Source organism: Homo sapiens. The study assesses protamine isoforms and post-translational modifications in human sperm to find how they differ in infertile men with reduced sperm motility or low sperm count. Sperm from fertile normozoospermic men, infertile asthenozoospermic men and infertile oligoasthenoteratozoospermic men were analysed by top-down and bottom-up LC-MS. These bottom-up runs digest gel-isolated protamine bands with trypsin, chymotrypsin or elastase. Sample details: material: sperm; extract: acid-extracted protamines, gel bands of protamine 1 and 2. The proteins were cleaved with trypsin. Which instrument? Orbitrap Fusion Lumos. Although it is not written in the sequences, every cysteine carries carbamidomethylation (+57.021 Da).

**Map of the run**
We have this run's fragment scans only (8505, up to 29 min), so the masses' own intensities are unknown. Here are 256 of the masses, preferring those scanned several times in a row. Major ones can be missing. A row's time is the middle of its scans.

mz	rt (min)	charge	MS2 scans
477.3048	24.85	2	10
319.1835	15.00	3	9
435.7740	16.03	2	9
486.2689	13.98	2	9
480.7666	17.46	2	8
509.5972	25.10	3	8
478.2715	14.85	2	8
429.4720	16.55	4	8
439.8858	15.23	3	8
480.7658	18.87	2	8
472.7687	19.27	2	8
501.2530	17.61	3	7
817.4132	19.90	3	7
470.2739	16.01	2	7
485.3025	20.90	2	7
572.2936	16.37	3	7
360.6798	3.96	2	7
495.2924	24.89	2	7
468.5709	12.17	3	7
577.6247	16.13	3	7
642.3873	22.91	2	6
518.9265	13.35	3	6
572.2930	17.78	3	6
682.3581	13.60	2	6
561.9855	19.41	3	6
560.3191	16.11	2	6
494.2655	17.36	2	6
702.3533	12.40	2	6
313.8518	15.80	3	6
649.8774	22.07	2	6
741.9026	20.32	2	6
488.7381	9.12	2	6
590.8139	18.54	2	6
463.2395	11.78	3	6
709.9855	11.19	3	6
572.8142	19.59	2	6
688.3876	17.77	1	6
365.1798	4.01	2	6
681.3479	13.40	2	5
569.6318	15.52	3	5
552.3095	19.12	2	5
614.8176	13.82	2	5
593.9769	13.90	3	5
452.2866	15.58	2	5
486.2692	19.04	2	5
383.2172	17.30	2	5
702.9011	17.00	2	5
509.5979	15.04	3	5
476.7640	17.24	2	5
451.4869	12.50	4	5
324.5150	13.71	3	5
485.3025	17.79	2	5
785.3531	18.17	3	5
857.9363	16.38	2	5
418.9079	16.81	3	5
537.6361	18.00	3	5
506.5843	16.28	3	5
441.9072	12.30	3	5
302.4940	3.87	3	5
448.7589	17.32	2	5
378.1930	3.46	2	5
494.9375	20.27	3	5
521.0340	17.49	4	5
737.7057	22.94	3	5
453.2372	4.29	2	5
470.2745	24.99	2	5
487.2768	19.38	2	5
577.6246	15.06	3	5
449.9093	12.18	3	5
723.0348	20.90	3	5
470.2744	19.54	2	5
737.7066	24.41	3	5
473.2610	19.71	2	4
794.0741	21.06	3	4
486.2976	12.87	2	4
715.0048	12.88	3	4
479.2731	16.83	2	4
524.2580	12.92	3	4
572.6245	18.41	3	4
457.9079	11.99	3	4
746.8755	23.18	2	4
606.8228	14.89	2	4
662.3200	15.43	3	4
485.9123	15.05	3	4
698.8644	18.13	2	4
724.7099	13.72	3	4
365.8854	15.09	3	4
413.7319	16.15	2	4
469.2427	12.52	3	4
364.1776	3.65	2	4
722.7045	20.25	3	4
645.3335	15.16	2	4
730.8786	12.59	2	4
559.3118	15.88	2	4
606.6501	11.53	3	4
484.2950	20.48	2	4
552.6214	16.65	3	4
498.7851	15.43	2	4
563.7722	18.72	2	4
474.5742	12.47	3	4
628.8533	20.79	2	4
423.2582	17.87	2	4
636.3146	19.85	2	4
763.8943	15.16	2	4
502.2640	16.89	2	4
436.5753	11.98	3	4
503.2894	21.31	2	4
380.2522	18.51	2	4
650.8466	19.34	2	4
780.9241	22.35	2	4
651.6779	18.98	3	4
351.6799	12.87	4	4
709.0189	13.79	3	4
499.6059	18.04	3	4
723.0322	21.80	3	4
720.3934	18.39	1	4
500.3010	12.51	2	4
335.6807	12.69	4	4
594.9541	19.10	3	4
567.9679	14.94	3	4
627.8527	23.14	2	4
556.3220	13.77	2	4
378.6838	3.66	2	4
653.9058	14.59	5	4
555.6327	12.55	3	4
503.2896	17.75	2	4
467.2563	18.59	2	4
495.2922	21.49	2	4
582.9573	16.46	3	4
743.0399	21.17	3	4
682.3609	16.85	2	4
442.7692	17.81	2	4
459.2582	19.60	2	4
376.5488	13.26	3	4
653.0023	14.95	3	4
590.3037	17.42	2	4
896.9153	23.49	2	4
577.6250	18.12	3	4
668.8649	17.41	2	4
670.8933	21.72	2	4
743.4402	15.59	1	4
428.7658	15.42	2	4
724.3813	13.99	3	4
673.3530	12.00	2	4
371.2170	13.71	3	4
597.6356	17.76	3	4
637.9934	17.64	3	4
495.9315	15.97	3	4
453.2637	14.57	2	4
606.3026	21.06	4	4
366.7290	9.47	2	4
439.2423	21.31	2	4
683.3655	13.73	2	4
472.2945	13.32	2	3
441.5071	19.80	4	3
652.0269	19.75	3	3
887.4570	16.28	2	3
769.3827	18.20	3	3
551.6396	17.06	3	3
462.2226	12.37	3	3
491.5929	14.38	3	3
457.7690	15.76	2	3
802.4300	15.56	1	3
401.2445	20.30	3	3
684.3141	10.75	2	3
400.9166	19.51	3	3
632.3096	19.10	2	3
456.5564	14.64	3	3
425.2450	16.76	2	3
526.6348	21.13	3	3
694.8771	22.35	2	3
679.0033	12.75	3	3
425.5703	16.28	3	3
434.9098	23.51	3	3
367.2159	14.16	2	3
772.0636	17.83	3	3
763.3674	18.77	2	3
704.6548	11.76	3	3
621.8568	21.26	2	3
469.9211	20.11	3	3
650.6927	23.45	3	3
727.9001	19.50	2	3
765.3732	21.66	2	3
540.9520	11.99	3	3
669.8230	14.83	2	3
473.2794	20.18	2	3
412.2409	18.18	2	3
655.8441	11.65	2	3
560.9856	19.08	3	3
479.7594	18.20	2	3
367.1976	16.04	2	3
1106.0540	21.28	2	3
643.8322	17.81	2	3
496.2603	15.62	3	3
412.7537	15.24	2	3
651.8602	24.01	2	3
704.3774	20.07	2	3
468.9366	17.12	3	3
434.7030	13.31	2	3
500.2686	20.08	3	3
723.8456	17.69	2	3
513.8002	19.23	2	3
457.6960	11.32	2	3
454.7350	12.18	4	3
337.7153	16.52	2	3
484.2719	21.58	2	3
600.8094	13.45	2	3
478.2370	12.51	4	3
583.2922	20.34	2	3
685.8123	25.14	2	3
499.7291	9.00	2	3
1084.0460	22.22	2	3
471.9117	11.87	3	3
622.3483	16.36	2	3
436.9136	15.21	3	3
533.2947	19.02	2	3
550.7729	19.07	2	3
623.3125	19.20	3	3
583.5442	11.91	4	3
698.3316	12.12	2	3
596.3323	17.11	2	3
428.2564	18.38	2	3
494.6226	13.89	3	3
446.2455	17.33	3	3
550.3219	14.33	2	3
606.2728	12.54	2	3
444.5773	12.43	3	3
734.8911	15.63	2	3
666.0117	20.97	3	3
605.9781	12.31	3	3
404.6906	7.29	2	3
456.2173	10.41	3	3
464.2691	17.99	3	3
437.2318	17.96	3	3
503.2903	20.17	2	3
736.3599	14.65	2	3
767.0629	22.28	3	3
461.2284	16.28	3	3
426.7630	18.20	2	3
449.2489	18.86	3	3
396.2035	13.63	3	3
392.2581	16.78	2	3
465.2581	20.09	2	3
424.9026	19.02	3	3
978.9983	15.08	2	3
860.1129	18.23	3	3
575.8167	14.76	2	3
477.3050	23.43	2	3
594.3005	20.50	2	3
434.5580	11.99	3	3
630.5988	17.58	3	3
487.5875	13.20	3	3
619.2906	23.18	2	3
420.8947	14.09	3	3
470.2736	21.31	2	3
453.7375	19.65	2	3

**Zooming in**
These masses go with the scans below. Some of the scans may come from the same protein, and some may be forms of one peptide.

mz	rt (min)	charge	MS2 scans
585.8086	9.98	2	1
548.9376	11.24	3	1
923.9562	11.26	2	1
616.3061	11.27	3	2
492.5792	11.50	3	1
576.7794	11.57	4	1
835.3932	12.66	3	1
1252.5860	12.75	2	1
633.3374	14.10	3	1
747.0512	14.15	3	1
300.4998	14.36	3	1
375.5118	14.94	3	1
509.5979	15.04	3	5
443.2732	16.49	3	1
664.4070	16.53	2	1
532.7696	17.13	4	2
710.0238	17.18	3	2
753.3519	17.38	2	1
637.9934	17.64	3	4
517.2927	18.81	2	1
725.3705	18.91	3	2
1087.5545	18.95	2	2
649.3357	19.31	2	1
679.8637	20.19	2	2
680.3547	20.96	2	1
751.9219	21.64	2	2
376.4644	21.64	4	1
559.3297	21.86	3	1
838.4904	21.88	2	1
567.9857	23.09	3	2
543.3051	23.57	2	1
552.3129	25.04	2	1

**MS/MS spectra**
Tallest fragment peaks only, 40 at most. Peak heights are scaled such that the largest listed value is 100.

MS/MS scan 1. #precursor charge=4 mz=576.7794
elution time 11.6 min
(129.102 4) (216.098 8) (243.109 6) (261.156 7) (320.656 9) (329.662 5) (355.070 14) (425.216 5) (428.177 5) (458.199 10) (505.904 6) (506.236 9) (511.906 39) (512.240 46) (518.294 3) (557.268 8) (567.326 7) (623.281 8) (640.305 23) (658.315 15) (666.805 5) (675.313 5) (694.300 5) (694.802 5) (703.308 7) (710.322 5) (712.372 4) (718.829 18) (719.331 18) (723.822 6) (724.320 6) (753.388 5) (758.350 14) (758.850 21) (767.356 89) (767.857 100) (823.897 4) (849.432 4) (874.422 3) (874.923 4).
Peaks accounted for: 261.156 y2 | 518.294 y4 | 712.372 y6 | 849.432 y7 | 425.216 y7++ | 675.313 y11++ | 718.829 y12++ | 767.356 y13++ | 511.906 y13+++ | 823.897 y14++ | 874.422 y15++ | 216.098 b2 | 458.199 b4 | 557.268 b5 | 658.315 b6 | 129.102 y1-H2O | 666.805 y11-NH3++ | 710.322 y12-NH3++ | 758.350 y13-H2O++ | 640.305 b6-H2O | 753.388 b7-H2O | 243.109 internal QN | 428.177 internal PSQD | 512.240 y13+++ M+1 | 719.331 y12++ M+1 | 758.850 y13-H2O++ M+1 | 767.857 y13++ M+1 | 874.923 y15++ M+1
Likeliest peptide: SQNQVTIPSQDQEHGHKENK (almost certain)

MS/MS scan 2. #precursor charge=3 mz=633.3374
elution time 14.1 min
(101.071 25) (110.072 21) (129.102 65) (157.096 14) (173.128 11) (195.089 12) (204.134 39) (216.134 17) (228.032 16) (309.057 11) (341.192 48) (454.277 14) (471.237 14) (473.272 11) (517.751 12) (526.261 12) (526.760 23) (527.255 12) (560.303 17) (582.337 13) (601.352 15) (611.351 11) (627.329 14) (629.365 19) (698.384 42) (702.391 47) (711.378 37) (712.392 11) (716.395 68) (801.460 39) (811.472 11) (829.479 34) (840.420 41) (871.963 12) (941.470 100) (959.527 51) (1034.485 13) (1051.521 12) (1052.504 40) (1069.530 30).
Peaks accounted for: 204.134 y2 | 341.192 y3 | 454.277 y4 | 582.337 y5 | 711.378 y6 | 840.420 y7 | 941.470 y8 | 471.237 y8++ | 1069.530 y9 | 157.096 b2 | 629.365 b7 | 716.395 b8 | 829.479 b9 | 1051.521 y9-H2O | 1052.504 y9-NH3 | 526.261 y9-H2O++ | 526.760 y9-NH3++ | 611.351 b7-H2O | 698.384 b8-H2O | 811.472 b9-H2O | 129.102 a2 | 216.134 a3 | 627.329 p-H2O+++ | 195.089 internal HG | 101.071 imm Q | 110.072 imm H
Likeliest peptide: GVSKGSISIQTEEQIHGK (almost certain)

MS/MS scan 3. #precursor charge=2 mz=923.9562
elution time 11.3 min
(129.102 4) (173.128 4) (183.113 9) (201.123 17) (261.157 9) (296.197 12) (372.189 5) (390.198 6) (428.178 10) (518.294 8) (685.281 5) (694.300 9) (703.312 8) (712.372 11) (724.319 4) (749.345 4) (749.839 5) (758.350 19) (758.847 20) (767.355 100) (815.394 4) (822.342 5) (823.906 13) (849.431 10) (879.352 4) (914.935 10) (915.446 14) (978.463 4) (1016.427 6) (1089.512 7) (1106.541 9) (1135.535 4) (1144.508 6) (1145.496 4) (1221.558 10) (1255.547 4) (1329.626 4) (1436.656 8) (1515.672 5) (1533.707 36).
Against scan 1, this peptide measures about 457.19 Da lighter. Shared peaks include scan 1's y2, y4, y6, y7, y13++ and y14++. Shifted by that mass: that scan's b6 to 201.123 (b2 here).
Peaks accounted for: 261.157 y2 | 390.198 y3 | 518.294 y4 | 712.372 y6 | 849.431 y7 | 978.463 y8 | 1106.541 y9 | 1221.558 y10 | 1436.656 y12 | 1533.707 y13 | 767.355 y13++ | 823.906 y14++ | 201.123 b2 | 1135.535 b10 | 1329.626 b12 | 129.102 y1-H2O | 372.189 y3-H2O | 1089.512 y9-NH3 | 1515.672 y13-H2O | 758.350 y13-H2O++ | 758.847 y13-NH3++ | 815.394 y14-NH3++ | 183.113 b2-H2O | 296.197 b3-H2O | 173.128 a2 | 915.446 p-NH3++ | 428.178 internal PSQD | 685.281 internal PSQDQE
Likeliest peptide: VTIPSQDQEHGHKENK (almost certain)

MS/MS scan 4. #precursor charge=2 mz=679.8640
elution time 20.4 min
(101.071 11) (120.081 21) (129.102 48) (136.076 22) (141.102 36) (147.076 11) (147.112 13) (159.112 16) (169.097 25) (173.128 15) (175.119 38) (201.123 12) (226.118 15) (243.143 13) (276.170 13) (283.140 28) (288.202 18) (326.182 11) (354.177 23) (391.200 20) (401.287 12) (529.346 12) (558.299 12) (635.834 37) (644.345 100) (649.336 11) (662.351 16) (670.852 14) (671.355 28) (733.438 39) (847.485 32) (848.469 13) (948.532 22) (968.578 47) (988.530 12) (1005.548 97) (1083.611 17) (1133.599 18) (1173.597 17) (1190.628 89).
Peaks accounted for: 175.119 y1 | 288.202 y2 | 401.287 y3 | 529.346 y4 | 733.438 y6 | 847.485 y7 | 948.532 y8 | 1005.548 y9 | 1133.599 y10 | 1190.628 y11 | 644.345 y12++ | 169.097 b2 | 226.118 b3 | 354.177 b4 | 988.530 y9-NH3 | 558.299 y10-H2O++ | 1173.597 y11-NH3 | 635.834 y12-NH3++ | 141.102 a2 | 326.182 a4 | 670.852 p-H2O++ | 671.355 p-NH3++ | 283.140 internal PGQ | 101.071 imm Q | 120.081 imm F
Likeliest peptide: APGQGTNGFQLLR (almost certain)

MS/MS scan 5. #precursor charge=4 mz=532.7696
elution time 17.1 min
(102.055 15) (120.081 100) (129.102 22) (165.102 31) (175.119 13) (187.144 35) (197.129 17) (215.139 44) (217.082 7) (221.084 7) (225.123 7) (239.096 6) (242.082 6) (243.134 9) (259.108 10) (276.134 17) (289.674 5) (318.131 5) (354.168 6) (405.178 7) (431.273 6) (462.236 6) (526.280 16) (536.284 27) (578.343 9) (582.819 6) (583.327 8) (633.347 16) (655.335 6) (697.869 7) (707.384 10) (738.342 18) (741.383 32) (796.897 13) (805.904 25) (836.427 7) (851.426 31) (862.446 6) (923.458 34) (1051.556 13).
Peaks accounted for: 175.119 y1 | 431.273 y3 | 578.343 y4 | 289.674 y4++ | 707.384 y5 | 836.427 y6 | 923.458 y7 | 462.236 y7++ | 1051.556 y8 | 526.280 y8++ | 582.819 y9++ | 633.347 y10++ | 697.869 y11++ | 741.383 y12++ | 805.904 y13++ | 862.446 y14++ | 276.134 b2 | 405.178 b3 | 796.897 y13-H2O++ | 259.108 b2-NH3 | 187.144 internal TL-CO | 197.129 internal TL-H2O | 215.139 internal TL | 217.082 internal ES | 225.123 internal EL-H2O | 243.134 internal EL | 318.131 internal SET | 102.055 imm E | 120.081 imm F
Likeliest peptide: FQELESETLKSEEFQKR (almost certain)

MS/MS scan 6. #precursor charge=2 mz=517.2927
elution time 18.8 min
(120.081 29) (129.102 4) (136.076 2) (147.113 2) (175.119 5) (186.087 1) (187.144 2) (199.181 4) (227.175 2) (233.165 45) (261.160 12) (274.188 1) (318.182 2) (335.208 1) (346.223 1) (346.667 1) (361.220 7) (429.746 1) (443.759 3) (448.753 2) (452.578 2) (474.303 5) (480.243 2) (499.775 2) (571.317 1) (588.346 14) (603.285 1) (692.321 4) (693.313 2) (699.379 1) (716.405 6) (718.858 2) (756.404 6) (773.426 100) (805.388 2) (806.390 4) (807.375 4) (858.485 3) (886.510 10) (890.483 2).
Peaks accounted for: 175.119 y1 | 274.188 y2 | 361.220 y3 | 474.303 y4 | 588.346 y5 | 716.405 y6 | 773.426 y7 | 886.510 y8 | 443.759 y8++ | 261.160 b2 | 318.182 b3 | 571.317 y5-NH3 | 699.379 y6-NH3 | 756.404 y7-NH3 | 233.165 a2 | 186.087 internal GQ | 120.081 imm F
Likeliest peptide: FLGQNLSVR (almost certain)

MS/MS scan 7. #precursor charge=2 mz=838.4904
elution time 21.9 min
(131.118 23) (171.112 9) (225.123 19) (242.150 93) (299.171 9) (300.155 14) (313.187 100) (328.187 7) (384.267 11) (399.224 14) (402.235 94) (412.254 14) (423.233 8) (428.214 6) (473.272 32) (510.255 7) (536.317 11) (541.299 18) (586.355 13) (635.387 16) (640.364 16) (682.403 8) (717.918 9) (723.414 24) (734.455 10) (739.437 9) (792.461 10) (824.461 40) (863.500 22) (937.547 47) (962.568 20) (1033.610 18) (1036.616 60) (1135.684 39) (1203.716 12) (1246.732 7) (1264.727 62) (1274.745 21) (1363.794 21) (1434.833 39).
Peaks accounted for: 402.235 y4 | 473.272 y5 | 586.355 y6 | 723.414 y7 | 824.461 y8 | 937.547 y9 | 1036.616 y10 | 1135.684 y11 | 1264.727 y12 | 1363.794 y13 | 682.403 y13++ | 1434.833 y14 | 717.918 y14++ | 242.150 b2 | 313.187 b3 | 412.254 b4 | 541.299 b5 | 640.364 b6 | 739.437 b7 | 1203.716 b11 | 1274.745 b12 | 225.123 b2-NH3 | 171.112 internal AV | 299.171 internal QAV | 300.155 internal AVE | 328.187 internal VEV | 399.224 internal AVEV | 423.233 internal THLA | 428.214 internal QAVE
Likeliest peptide: LQAVEVVITHLAPGTK (almost certain)

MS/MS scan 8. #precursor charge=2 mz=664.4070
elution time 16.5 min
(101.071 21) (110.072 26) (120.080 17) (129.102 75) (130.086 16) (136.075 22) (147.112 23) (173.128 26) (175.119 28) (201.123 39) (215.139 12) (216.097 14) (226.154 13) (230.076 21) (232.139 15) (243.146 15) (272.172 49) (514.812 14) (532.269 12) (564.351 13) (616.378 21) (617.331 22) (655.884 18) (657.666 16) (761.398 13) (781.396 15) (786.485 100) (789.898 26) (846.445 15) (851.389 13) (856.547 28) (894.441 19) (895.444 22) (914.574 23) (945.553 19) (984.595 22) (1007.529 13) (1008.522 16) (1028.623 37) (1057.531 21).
Peaks accounted for: 175.119 y1 | 616.378 y5 | 786.485 y7 | 914.574 y8 | 1028.623 y9 | 514.812 y9++ | 564.351 y10++ | 201.123 b2 | 173.128 a2 | 101.071 imm Q
Likeliest peptide: SLVNKGILVQTR (almost certain)

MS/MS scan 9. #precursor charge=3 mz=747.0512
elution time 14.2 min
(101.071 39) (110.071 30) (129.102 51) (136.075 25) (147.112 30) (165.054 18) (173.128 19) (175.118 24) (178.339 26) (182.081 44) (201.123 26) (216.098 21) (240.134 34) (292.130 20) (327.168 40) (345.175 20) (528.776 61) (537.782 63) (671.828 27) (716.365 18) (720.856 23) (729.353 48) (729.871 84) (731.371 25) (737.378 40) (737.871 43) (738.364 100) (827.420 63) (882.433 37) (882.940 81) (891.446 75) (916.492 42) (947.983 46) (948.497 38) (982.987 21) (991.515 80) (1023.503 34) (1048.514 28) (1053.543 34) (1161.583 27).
Peaks accounted for: 175.118 y1 | 731.371 y6 | 916.492 y8 | 1053.543 y9 | 827.420 y14++ | 891.446 y15++ | 947.983 y16++ | 991.515 y17++ | 345.175 b4 | 882.433 y15-H2O++ | 882.940 y15-NH3++ | 982.987 y17-NH3++ | 240.134 b3-H2O | 327.168 b4-H2O | 173.128 internal SI-CO | 201.123 internal SI | 216.098 internal SQ | 101.071 imm Q | 110.071 imm H
Likeliest peptide: GSISIQTEEQIHGKSQNQVR (highly likely)

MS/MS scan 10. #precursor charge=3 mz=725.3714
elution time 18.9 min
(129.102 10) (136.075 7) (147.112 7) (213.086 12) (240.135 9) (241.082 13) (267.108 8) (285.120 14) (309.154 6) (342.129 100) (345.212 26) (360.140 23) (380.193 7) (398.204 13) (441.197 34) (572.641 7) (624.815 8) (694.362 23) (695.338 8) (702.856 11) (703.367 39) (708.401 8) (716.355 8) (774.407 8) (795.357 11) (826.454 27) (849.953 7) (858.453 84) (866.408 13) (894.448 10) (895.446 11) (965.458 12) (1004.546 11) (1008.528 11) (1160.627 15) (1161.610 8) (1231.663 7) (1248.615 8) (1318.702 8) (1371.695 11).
Peaks accounted for: 147.112 y1 | 345.212 y3 | 1004.546 y9 | 1160.627 y11 | 1231.663 y12 | 1318.702 y13 | 774.407 y16++ | 858.453 y18++ | 360.140 b3 | 129.102 y1-H2O | 826.454 y18-CH4SO++ | 241.082 b2-H2O | 342.129 b3-H2O | 441.197 b4-H2O | 240.135 internal PAA | 398.204 internal PAASA
Likeliest peptide: [+42.0106]-SETVPAASASAGVAAM[+15.9949]EKLPTK (highly likely)

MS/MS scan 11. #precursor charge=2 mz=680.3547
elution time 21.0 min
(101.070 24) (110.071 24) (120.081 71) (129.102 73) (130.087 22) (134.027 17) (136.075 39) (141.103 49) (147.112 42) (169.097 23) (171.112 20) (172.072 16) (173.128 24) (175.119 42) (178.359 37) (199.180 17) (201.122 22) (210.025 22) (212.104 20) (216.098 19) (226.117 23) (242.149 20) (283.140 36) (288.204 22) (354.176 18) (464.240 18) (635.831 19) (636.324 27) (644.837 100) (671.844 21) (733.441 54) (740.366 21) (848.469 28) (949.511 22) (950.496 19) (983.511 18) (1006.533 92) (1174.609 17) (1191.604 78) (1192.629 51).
Against scan 4, the neutral mass is about 0.98 Da heavier. Recurring here: scan 4's b2, b3, b4, y1, y2 and y6. Shifted by that mass, divided by the ion's charge: that scan's y7 to 848.469, y8 to 949.511, y9 to 1006.533, y11 to 1191.604, y12++ to 644.837.
Peaks accounted for: 175.119 y1 | 288.204 y2 | 733.441 y6 | 848.469 y7 | 949.511 y8 | 1006.533 y9 | 1191.604 y11 | 644.837 y12++ | 169.097 b2 | 226.117 b3 | 354.176 b4 | 635.831 y12-H2O++ | 636.324 y12-NH3++ | 141.103 a2 | 671.844 p-NH3++ | 242.149 internal QL | 283.140 internal PGQ | 101.070 imm Q | 120.081 imm F
Likeliest peptide: APGQGTN[+0.9840]GFQLLR (almost certain)

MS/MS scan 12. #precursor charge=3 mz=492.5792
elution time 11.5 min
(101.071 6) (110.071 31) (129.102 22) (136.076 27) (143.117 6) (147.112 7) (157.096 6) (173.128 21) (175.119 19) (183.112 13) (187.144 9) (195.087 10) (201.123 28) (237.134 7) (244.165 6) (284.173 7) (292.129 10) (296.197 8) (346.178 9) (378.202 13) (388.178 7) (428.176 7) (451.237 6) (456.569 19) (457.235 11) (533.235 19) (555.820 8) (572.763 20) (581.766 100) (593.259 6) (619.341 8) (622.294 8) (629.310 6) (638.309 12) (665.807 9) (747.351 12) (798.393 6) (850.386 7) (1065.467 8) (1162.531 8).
Compared with scan 3, this peptide measures about 371.18 Da lighter. Shared peaks include scan 3's b2. Shifted by that mass, divided by the ion's charge: that scan's y4 to 147.112 (y1 here), y10 to 850.386 (y7 here), y12 to 1065.467 (y9 here), y13 to 1162.531 (y10 here), y13++ to 581.766 (y10++ here).
Peaks accounted for: 147.112 y1 | 284.173 y2 | 850.386 y7 | 1065.467 y9 | 533.235 y9++ | 1162.531 y10 | 581.766 y10++ | 388.178 y10+++ | 638.309 y11++ | 201.123 b2 | 129.102 y1-H2O | 572.763 y10-H2O++ | 629.310 y11-H2O++ | 183.112 b2-H2O | 296.197 b3-H2O | 173.128 a2 | 195.087 internal HG | 428.176 internal PSQD | 101.071 imm Q | 110.071 imm H
Likeliest peptide: VTIPSQDQEHGHK (almost certain)

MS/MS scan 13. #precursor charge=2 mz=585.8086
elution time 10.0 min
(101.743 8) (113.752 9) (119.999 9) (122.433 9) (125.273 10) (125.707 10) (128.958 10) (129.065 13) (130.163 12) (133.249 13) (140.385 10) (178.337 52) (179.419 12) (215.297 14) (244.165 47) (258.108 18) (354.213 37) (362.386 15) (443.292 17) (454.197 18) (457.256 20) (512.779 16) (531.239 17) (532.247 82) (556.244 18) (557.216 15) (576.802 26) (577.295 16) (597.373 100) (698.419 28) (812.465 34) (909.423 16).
Peaks accounted for: 244.165 y2 | 597.373 y6 | 698.419 y7 | 812.465 y8 | 457.256 y9++ | 129.065 b2 | 258.108 b3 | 512.779 y10-H2O++ | 556.244 b6-H2O | 557.216 b6-NH3 | 576.802 p-H2O++ | 577.295 p-NH3++ | 354.213 internal PAGK
Likeliest peptide: AGETNTPAGKPK (almost certain)

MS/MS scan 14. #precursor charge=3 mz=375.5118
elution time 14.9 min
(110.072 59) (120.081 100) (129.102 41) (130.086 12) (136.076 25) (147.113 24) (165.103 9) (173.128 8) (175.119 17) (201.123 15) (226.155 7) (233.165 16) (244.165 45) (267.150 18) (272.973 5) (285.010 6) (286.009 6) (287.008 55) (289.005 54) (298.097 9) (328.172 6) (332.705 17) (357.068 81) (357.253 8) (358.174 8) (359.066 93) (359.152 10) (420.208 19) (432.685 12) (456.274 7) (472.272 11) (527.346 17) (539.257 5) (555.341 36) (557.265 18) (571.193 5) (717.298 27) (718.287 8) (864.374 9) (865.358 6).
Peaks accounted for: 147.113 y1 | 420.208 y4 | 557.265 y5 | 717.298 y6 | 359.152 y6++ | 864.374 y7 | 432.685 y7++ | 129.102 y1-H2O | 130.086 y1-NH3 | 539.257 y5-H2O | 233.165 a2 | 110.072 imm H | 120.081 imm F
Likeliest peptide: LFFCHSGEK (almost certain)

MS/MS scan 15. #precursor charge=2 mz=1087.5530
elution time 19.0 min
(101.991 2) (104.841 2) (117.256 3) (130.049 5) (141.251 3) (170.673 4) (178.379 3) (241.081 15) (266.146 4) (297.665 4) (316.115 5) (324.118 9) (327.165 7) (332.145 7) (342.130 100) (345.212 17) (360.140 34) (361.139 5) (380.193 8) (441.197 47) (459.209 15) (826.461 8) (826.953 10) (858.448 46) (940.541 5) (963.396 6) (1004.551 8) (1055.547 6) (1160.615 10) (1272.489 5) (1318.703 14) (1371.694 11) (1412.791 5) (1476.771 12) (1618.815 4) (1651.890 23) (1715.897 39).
Same neutral mass as scan 10, in a different charge state and at about the same time. Shared peaks include that scan's b3, y3, y9, y11, y13 and y18++.
Peaks accounted for: 345.212 y3 | 1004.551 y9 | 1160.615 y11 | 1318.703 y13 | 1476.771 y15 | 1715.897 y18 | 858.448 y18++ | 130.049 b1 | 360.140 b3 | 459.209 b4 | 940.541 y9-CH4SO | 1651.890 y18-CH4SO | 241.081 b2-H2O | 342.130 b3-H2O | 441.197 b4-H2O | 332.145 a3 | 1055.547 p-CH4SO++ | 327.165 internal PAAS
Likeliest peptide: [+42.0106]-SETVPAASASAGVAAM[+15.9949]EKLPTK (highly likely)

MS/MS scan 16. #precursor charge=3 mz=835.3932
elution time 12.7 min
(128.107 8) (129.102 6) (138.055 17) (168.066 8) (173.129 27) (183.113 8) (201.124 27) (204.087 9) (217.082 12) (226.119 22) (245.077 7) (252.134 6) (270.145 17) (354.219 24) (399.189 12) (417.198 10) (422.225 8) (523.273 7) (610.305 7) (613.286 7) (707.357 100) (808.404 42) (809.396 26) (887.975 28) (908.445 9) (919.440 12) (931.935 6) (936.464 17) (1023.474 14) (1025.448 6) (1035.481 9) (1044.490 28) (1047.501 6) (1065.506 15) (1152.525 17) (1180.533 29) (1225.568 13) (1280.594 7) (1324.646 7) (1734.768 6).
Peaks accounted for: 422.225 y4 | 523.273 y5 | 610.305 y6 | 707.357 y7 | 808.404 y8 | 936.464 y9 | 1065.506 y10 | 1180.533 y11 | 1734.768 y16 | 931.935 y17++ | 1044.490 y19++ | 1152.525 y21++ | 201.124 b2 | 417.198 b4 | 1225.568 b11 | 613.286 b11++ | 1324.646 b12 | 129.102 y1-H2O | 919.440 y9-NH3 | 1047.501 y10-H2O | 1035.481 y19-H2O++ | 183.113 b2-H2O | 270.145 b3-H2O | 399.189 b4-H2O | 173.129 a2 | 217.082 internal SE | 226.119 internal PQ | 245.077 internal ED
Likeliest peptide: VTSEPQKPNEDVDEQTPSTSSTK (almost certain)

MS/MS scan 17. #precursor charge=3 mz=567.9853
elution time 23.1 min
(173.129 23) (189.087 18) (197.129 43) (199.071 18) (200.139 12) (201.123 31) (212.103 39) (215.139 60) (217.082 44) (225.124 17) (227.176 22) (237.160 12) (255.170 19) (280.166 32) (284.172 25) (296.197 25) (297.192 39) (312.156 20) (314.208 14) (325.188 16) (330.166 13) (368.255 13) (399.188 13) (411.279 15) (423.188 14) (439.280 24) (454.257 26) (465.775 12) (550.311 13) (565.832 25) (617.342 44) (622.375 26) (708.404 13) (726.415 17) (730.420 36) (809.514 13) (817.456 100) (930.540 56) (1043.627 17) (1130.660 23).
Peaks accounted for: 284.172 y2 | 617.342 y5 | 730.420 y6 | 817.456 y7 | 930.540 y8 | 465.775 y8++ | 1043.627 y9 | 1130.660 y10 | 565.832 y10++ | 622.375 y11++ | 330.166 b3 | 225.124 b2-H2O | 312.156 b3-H2O | 215.139 a2 | 173.129 internal LS-CO | 189.087 internal SE-CO | 199.071 internal SE-H2O | 201.123 internal LS | 217.082 internal SE | 227.176 internal LL | 296.197 internal LSL-H2O | 314.208 internal LSL
Likeliest peptide: ELSELSLLSLYGIHK (almost certain)

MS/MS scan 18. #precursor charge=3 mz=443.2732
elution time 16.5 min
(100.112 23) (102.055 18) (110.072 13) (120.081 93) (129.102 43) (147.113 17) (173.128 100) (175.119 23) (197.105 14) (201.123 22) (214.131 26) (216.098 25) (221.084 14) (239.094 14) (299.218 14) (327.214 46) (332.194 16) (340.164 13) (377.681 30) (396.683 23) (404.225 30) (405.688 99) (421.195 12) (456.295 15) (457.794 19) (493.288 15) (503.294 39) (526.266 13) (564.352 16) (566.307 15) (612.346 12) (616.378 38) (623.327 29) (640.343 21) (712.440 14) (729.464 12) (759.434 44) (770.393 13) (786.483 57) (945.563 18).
Same neutral mass as scan 8, at another charge and at about the same time. Shared peaks include scan 8's b2, y1, y5, y7 and y10++.
Peaks accounted for: 175.119 y1 | 404.225 y3 | 503.294 y4 | 616.378 y5 | 729.464 y6 | 786.483 y7 | 457.794 y8++ | 564.352 y10++ | 201.123 b2 | 712.440 b7 | 173.128 a2
Likeliest peptide: SLVNKGILVQTR (almost certain)

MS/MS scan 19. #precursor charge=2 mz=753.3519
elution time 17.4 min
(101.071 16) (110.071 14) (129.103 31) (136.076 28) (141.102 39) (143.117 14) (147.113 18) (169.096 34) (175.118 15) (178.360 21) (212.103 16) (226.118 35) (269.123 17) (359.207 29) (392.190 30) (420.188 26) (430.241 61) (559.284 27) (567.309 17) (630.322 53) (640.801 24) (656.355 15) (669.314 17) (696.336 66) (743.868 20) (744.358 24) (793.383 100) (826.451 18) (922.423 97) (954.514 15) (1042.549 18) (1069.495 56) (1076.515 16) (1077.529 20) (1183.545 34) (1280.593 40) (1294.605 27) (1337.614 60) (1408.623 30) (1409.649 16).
Peaks accounted for: 175.118 y1 | 359.207 y3 | 430.241 y4 | 559.284 y5 | 630.322 y6 | 793.383 y7 | 922.423 y8 | 1069.495 y9 | 1183.545 y10 | 1280.593 y11 | 640.801 y11++ | 1337.614 y12 | 669.314 y12++ | 1408.623 y13 | 169.096 b2 | 226.118 b3 | 420.188 b5-NH3 | 141.102 a2 | 744.358 p-H2O++ | 212.103 internal PN | 269.123 internal GPN | 136.076 imm Y
Likeliest peptide: PAGPNFEYAEAPSR (almost certain)

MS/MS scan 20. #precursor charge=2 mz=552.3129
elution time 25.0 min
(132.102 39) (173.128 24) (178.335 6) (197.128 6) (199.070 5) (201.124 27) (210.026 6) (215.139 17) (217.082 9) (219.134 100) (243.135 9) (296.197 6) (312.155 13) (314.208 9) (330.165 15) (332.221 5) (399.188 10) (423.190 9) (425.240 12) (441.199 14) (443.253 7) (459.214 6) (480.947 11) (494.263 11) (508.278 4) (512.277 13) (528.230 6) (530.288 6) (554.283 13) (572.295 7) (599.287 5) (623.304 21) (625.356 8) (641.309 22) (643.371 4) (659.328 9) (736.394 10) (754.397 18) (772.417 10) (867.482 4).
Compared with scan 17, the neutral mass is about 598.32 Da lighter. The peaks in common include that scan's b3. Moved by the same mass: scan 17's y6 to 132.102 (y1 here), y7 to 219.134 (y2 here), y8 to 332.221 (y3 here).
Peaks accounted for: 132.102 y1 | 219.134 y2 | 332.221 y3 | 243.135 b2 | 330.165 b3 | 459.214 b4 | 572.295 b5 | 659.328 b6 | 772.417 b7 | 201.124 y2-H2O | 314.208 y3-H2O | 312.155 b3-H2O | 441.199 b4-H2O | 554.283 b5-H2O | 641.309 b6-H2O | 754.397 b7-H2O | 867.482 b8-H2O | 215.139 a2 | 199.070 internal SE-H2O | 217.082 internal SE | 443.253 internal LSEL
Likeliest peptide: ELSELSLLSL (almost certain)

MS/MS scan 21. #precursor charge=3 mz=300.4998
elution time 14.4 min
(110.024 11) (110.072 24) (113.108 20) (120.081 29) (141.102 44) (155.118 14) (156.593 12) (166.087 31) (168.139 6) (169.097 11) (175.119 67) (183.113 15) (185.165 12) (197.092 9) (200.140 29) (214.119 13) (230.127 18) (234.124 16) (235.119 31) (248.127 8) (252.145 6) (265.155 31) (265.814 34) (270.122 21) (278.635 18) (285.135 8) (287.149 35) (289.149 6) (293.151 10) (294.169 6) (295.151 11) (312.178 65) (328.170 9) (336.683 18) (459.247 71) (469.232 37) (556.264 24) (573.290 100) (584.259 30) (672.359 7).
Peaks accounted for: 175.119 y1 | 312.178 y2 | 156.593 y2++ | 459.247 y3 | 230.127 y3++ | 573.290 y4 | 287.149 y4++ | 672.359 y5 | 336.683 y5++ | 294.169 y2-H2O | 295.151 y2-NH3 | 556.264 y4-NH3 | 278.635 y4-NH3++ | 328.170 y5-NH3++ | 200.140 a2 | 214.119 internal VN | 285.135 internal FH | 110.072 imm H | 120.081 imm F
Likeliest peptide: NLVNFHR (almost certain)

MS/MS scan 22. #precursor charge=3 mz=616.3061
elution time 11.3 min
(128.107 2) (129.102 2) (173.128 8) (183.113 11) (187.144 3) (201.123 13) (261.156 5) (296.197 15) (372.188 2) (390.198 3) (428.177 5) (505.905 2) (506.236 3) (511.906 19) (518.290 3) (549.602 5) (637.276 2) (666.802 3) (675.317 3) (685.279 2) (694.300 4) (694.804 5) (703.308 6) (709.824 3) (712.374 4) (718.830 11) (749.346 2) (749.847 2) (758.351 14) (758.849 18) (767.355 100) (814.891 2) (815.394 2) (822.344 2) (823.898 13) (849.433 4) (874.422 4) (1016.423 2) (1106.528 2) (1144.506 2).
Same neutral mass as scan 3, in a different charge state and at about the same time. The peaks in common include that scan's y2, y3, y4, y6, y7, y9, y13++ and y14++.
Peaks accounted for: 261.156 y2 | 390.198 y3 | 518.290 y4 | 712.374 y6 | 849.433 y7 | 1106.528 y9 | 675.317 y11++ | 718.830 y12++ | 767.355 y13++ | 511.906 y13+++ | 823.898 y14++ | 549.602 y14+++ | 874.422 y15++ | 201.123 b2 | 129.102 y1-H2O | 372.188 y3-H2O | 666.802 y11-NH3++ | 709.824 y12-H2O++ | 758.351 y13-H2O++ | 758.849 y13-NH3++ | 814.891 y14-H2O++ | 183.113 b2-H2O | 296.197 b3-H2O | 173.128 a2 | 428.177 internal PSQD | 685.279 internal PSQDQE | 815.394 y14-H2O++ M+1
Likeliest peptide: VTIPSQDQEHGHKENK (almost certain)

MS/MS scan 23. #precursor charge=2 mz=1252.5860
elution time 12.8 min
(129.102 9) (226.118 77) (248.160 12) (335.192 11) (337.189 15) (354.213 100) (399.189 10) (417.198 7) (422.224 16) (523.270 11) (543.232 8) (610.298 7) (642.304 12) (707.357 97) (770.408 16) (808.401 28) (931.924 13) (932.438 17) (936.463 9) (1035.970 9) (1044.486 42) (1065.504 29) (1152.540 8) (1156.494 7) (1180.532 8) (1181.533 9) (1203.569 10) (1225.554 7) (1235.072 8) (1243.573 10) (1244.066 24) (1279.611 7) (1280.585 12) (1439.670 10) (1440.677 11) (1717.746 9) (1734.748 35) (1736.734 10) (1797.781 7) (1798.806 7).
Same neutral mass as scan 16, at another charge and at about the same time. Shared peaks include scan 16's y8, y9, y10, y11, y16, y17++, y19++ and y21++.
Peaks accounted for: 248.160 y2 | 335.192 y3 | 422.224 y4 | 523.270 y5 | 610.298 y6 | 707.357 y7 | 808.401 y8 | 936.463 y9 | 1065.504 y10 | 1180.532 y11 | 1279.611 y12 | 1734.748 y16 | 931.924 y17++ | 1044.486 y19++ | 1152.540 y21++ | 417.198 b4 | 642.304 b6 | 770.408 b7 | 1225.554 b11 | 1439.670 b13 | 1797.781 b16 | 129.102 y1-H2O | 1717.746 y16-NH3 | 1035.970 y19-NH3++ | 399.189 b4-H2O | 1243.573 p-H2O++ | 1244.066 p-NH3++ | 226.118 internal PQ | 354.213 internal PQK | 1181.533 y11 M+1 | 1440.677 b13 M+1
Likeliest peptide: VTSEPQKPNEDVDEQTPSTSSTK (almost certain)

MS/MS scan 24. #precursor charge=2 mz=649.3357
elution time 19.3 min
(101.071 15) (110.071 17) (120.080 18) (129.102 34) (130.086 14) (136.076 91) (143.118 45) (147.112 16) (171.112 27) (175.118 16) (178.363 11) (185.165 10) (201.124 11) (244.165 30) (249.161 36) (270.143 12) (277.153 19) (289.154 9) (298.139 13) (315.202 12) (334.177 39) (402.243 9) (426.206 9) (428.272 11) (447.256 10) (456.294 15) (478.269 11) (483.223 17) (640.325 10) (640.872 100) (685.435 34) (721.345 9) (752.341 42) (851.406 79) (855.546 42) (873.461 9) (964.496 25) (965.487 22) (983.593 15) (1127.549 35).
Peaks accounted for: 147.112 y1 | 244.165 y2 | 315.202 y3 | 478.269 y4 | 752.341 y6 | 851.406 y7 | 426.206 y7++ | 964.496 y8 | 1127.549 y9 | 171.112 b2 | 334.177 b3 | 447.256 b4 | 129.102 y1-H2O | 130.086 y1-NH3 | 143.118 a2 | 640.325 p-H2O++ | 249.161 internal YL-CO | 277.153 internal YL | 136.076 imm Y
Likeliest peptide: AVYLVCNYAPK (almost certain)

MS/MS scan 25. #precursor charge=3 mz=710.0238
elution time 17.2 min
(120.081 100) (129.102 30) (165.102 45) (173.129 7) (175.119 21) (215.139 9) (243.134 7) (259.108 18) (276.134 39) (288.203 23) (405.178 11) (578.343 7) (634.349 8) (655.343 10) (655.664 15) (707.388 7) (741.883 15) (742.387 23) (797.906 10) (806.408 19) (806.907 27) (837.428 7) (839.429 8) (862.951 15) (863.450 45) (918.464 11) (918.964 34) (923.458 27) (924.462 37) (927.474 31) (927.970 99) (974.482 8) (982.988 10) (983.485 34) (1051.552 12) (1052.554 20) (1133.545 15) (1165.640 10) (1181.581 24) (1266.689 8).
The same neutral mass as scan 5, in a different charge state and at about the same time. The peaks in common include that scan's b2, b3, y1, y4, y5, y7 and y8.
Peaks accounted for: 175.119 y1 | 578.343 y4 | 707.388 y5 | 923.458 y7 | 1051.552 y8 | 276.134 b2 | 405.178 b3 | 259.108 b2-NH3 | 120.081 imm F
Likeliest peptide: FQELESETLKSEEFQKR (highly likely)

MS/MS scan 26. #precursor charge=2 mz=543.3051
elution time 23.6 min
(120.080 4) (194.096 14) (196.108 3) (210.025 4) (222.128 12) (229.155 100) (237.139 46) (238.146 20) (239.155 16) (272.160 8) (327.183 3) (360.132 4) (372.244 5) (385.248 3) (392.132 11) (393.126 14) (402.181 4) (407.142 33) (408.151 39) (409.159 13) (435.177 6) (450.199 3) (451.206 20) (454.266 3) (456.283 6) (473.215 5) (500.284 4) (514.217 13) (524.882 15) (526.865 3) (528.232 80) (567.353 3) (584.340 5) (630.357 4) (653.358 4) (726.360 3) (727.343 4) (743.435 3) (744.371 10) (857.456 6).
Peaks accounted for: 229.155 y2 | 272.160 b3 | 385.248 b4 | 456.283 b5 | 584.340 b6 | 744.371 b7 | 857.456 b8 | 726.360 b7-H2O | 727.343 b7-NH3 | 360.132 internal AQC | 402.181 internal QCL | 473.215 internal LAQC
Likeliest peptide: TGILAQCLPL (almost certain)

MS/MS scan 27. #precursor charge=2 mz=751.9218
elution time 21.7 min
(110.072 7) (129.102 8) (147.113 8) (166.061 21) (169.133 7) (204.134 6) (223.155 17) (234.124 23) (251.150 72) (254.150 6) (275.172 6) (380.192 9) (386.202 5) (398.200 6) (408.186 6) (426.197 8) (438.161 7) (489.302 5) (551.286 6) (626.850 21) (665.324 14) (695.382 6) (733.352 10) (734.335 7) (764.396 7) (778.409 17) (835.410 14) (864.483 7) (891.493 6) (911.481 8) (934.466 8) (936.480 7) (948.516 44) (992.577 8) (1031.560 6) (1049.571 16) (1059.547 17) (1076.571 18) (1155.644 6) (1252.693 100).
Peaks accounted for: 147.113 y1 | 204.134 y2 | 489.302 y5 | 864.483 y8 | 992.577 y9 | 1155.644 y10 | 1252.693 y11 | 626.850 y11++ | 695.382 y12++ | 251.150 b2 | 129.102 y1-H2O | 223.155 a2 | 764.396 internal PYKDFI | 110.072 imm H
Likeliest peptide: LHPYKDFIATLGK (almost certain)

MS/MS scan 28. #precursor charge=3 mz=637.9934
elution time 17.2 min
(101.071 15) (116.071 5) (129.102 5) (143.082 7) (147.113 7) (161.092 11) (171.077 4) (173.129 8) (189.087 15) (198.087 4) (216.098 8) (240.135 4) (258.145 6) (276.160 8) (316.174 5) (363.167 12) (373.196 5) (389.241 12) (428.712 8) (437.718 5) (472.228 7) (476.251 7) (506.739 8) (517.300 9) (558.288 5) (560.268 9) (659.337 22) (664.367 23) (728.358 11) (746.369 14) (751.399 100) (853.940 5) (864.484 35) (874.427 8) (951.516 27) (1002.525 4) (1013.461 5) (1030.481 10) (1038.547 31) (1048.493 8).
Peaks accounted for: 147.113 y1 | 389.241 y3 | 517.300 y4 | 664.367 y5 | 751.399 y6 | 864.484 y7 | 951.516 y8 | 1038.547 y9 | 189.087 b2 | 560.268 b5 | 659.337 b6 | 746.369 b7 | 874.427 b8 | 437.718 b8++ | 1048.493 b10 | 129.102 y1-H2O | 258.145 y2-H2O | 853.940 y15-NH3++ | 171.077 b2-H2O | 728.358 b7-H2O | 428.712 b8-H2O++ | 472.228 b9-H2O++ | 1030.481 b10-H2O | 161.092 a2 | 198.087 internal SQ-H2O | 216.098 internal SQ | 363.167 internal SFQ | 476.251 internal ISFQ | 101.071 imm Q
Likeliest peptide: STQKDVSQSSISFQIEK (almost certain)

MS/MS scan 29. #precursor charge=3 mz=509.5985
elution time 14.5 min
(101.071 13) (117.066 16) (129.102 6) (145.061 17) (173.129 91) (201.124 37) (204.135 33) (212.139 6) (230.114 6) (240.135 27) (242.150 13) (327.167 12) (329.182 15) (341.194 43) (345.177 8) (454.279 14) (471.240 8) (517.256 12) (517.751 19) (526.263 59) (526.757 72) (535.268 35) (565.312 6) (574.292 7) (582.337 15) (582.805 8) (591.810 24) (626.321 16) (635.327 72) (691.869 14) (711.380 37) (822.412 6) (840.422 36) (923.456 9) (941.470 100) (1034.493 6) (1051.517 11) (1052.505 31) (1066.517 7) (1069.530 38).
Compared with scan 2, this peptide measures about 371.22 Da lighter. Recurring here: scan 2's y3, y4, y5, y6, y7, y8, y8++ and y9. Shifted by that mass: that scan's b8 to 345.177 (b4 here).
Peaks accounted for: 204.135 y2 | 341.194 y3 | 454.279 y4 | 582.337 y5 | 711.380 y6 | 840.422 y7 | 941.470 y8 | 471.240 y8++ | 1069.530 y9 | 535.268 y9++ | 591.810 y10++ | 635.327 y11++ | 691.869 y12++ | 145.061 b2 | 345.177 b4 | 129.102 y1-H2O | 565.312 y5-NH3 | 822.412 y7-H2O | 923.456 y8-H2O | 1051.517 y9-H2O | 1052.505 y9-NH3 | 526.263 y9-H2O++ | 526.757 y9-NH3++ | 582.805 y10-H2O++ | 626.321 y11-H2O++ | 240.135 b3-H2O | 327.167 b4-H2O | 117.066 a2 | 173.129 internal SI-CO | 201.124 internal SI | 230.114 internal QT | 242.150 internal IQ | 329.182 internal SIQ | 101.071 imm Q
Likeliest peptide: GSISIQTEEQIHGK (almost certain)

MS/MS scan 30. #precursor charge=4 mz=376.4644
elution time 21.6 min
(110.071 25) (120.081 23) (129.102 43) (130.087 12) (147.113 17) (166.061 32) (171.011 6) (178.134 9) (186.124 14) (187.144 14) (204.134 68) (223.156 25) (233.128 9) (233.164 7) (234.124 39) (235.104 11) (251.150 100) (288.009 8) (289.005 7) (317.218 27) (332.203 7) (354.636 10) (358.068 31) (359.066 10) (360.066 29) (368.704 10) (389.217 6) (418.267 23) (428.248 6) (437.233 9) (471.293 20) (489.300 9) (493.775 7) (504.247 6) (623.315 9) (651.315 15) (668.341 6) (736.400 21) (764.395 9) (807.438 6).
Same neutral mass as scan 27, in a different charge state and at about the same time. The peaks in common include that scan's b2, y1, y2 and y5.
Peaks accounted for: 147.113 y1 | 204.134 y2 | 317.218 y3 | 418.267 y4 | 489.300 y5 | 251.150 b2 | 129.102 y1-H2O | 130.087 y1-NH3 | 186.124 y2-H2O | 471.293 y5-H2O | 223.156 a2 | 389.217 internal PYK | 504.247 internal PYKD | 651.315 internal PYKDF | 764.395 internal PYKDFI | 110.071 imm H | 120.081 imm F
Likeliest peptide: LHPYKDFIATLGK (almost certain)

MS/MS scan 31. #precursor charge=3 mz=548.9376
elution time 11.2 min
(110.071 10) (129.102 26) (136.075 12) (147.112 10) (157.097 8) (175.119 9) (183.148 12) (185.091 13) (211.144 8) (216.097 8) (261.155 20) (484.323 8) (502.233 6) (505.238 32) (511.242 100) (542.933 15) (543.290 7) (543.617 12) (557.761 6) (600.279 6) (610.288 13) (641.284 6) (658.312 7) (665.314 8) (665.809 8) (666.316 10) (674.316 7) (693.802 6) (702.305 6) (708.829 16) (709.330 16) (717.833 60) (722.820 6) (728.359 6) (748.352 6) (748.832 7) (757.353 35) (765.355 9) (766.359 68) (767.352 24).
Peaks accounted for: 147.112 y1 | 261.155 y2 | 610.288 y10++ | 674.316 y11++ | 717.833 y12++ | 766.359 y13++ | 511.242 y13+++ | 211.144 b2 | 129.102 y1-H2O | 665.314 y11-H2O++ | 665.809 y11-NH3++ | 708.829 y12-H2O++ | 757.353 y13-H2O++ | 183.148 a2 | 542.933 p-H2O+++ | 157.097 internal PS-CO | 185.091 internal PS | 216.097 internal SQ | 641.284 internal PSQAQE | 110.071 imm H | 136.075 imm Y | 666.316 y11-NH3++ M+1 | 709.330 y12-H2O++ M+1
Likeliest peptide: IPSQAQEYGH[+15.9949]KENK (more likely than not)

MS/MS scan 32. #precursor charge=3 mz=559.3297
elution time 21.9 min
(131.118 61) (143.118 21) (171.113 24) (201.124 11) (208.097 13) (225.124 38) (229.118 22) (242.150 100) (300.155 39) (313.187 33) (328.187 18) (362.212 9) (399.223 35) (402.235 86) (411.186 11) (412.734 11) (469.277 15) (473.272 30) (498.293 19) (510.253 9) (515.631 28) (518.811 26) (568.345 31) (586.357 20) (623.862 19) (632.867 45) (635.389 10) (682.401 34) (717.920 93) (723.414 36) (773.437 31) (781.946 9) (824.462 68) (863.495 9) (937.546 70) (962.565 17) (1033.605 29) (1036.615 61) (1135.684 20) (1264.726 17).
The same neutral mass as scan 7, in a different charge state and at about the same time. The peaks in common include that scan's y7, y8, y9, y10, y11, y12, y13++ and y14++.
Peaks accounted for: 402.235 y4 | 473.272 y5 | 586.357 y6 | 723.414 y7 | 362.212 y7++ | 824.462 y8 | 412.734 y8++ | 937.546 y9 | 469.277 y9++ | 1036.615 y10 | 518.811 y10++ | 1135.684 y11 | 568.345 y11++ | 1264.726 y12 | 632.867 y12++ | 682.401 y13++ | 717.920 y14++ | 781.946 y15++ | 242.150 b2 | 313.187 b3 | 623.862 y12-H2O++ | 773.437 y15-NH3++ | 225.124 b2-NH3 | 143.118 internal AV-CO | 171.113 internal AV | 201.124 internal VE-CO | 229.118 internal VE | 300.155 internal AVE | 328.187 internal VEV | 399.223 internal AVEV
Likeliest peptide: LQAVEVVITHLAPGTK (almost certain)

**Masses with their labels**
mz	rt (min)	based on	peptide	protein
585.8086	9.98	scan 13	AGETNTPAGKPK	CXorf51A
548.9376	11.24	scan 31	IPSQAQEYGH[+15.9949]KENK (uncertain)	SEMG2, if the peptide is right
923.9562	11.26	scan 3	VTIPSQDQEHGHKENK	SEMG2
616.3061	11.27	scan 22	VTIPSQDQEHGHKENK	SEMG2
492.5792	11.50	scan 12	VTIPSQDQEHGHK	SEMG2
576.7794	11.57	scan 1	SQNQVTIPSQDQEHGHKENK	SEMG2
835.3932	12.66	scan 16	VTSEPQKPNEDVDEQTPSTSSTK	CXorf51A
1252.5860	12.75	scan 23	VTSEPQKPNEDVDEQTPSTSSTK	CXorf51A
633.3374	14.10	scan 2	GVSKGSISIQTEEQIHGK	SEMG2
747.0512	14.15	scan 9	GSISIQTEEQIHGKSQNQVR	SEMG2
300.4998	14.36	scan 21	NLVNFHR	PLA2G2A
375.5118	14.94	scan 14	LFFCHSGEK	SPAG11B (or a close relative)
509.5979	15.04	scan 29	GSISIQTEEQIHGK	SEMG2
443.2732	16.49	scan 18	SLVNKGILVQTR	H1-6
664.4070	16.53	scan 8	SLVNKGILVQTR	H1-6
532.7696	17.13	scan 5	FQELESETLKSEEFQKR	ACP3
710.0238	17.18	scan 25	FQELESETLKSEEFQKR	ACP3
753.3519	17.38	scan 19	PAGPNFEYAEAPSR	LPL
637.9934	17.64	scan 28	STQKDVSQSSISFQIEK	SEMG2
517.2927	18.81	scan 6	FLGQNLSVR	PI15
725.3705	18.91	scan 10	[+42.0106]-SETVPAASASAGVAAM[+15.9949]EKLPTK	H1-6
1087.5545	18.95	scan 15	[+42.0106]-SETVPAASASAGVAAM[+15.9949]EKLPTK	H1-6
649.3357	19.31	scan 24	AVYLVCNYAPK	PI15
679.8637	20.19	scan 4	APGQGTNGFQLLR	SPAG11B (or a close relative)
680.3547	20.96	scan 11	APGQGTN[+0.9840]GFQLLR	SPAG11B (or a close relative)
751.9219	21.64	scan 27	LHPYKDFIATLGK	ACP3
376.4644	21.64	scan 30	LHPYKDFIATLGK	ACP3
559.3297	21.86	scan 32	LQAVEVVITHLAPGTK	CARHSP1
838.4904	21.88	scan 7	LQAVEVVITHLAPGTK	CARHSP1
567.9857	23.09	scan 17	ELSELSLLSLYGIHK	ACP3
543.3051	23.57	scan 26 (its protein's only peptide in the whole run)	TGILAQCLPL	LRCOL1 (rests on one peptide)
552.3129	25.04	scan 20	ELSELSLLSL	ACP3

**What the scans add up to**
- Scans 1, 2, 3, 9, 12, 22, 28 and 29: 7 peptides of Semenogelin-2 (SEMG2, Q02383). These scans cover residues 368-391, 446-465 and 484-500 of its 582 residues. Scan 31 may belong here too.
- Scans 4, 11 and 14: 2 peptides of Isoform EP2D of Sperm-associated antigen 11B (SPAG11B, Q08648-4). These scans cover residues 43-55 and 92-100 of its 133 residues. Each could also come from a close relative.
- Scans 5, 17, 20, 25, 27 and 30: 4 peptides of Prostatic acid phosphatase (ACP3, P15309). These scans cover residues 164-193 and 237-251 of its 386 residues.
- Scans 6 and 24: 2 peptides of Peptidase inhibitor 15 (PI15, O43692). These scans cover residues 120-128 and 204-214 of its 258 residues.
- Scans 8, 10, 15 and 18: 2 peptides of Histone H1t (H1-6, P22492). These scans cover residues 2-23 and 90-101 of its 207 residues.
- Scans 13, 16 and 23: 2 peptides of Uncharacterized protein CXorf51A (CXorf51A, A0A1B0GTR3). These scans cover residues 4-26 and 64-75 of its 108 residues.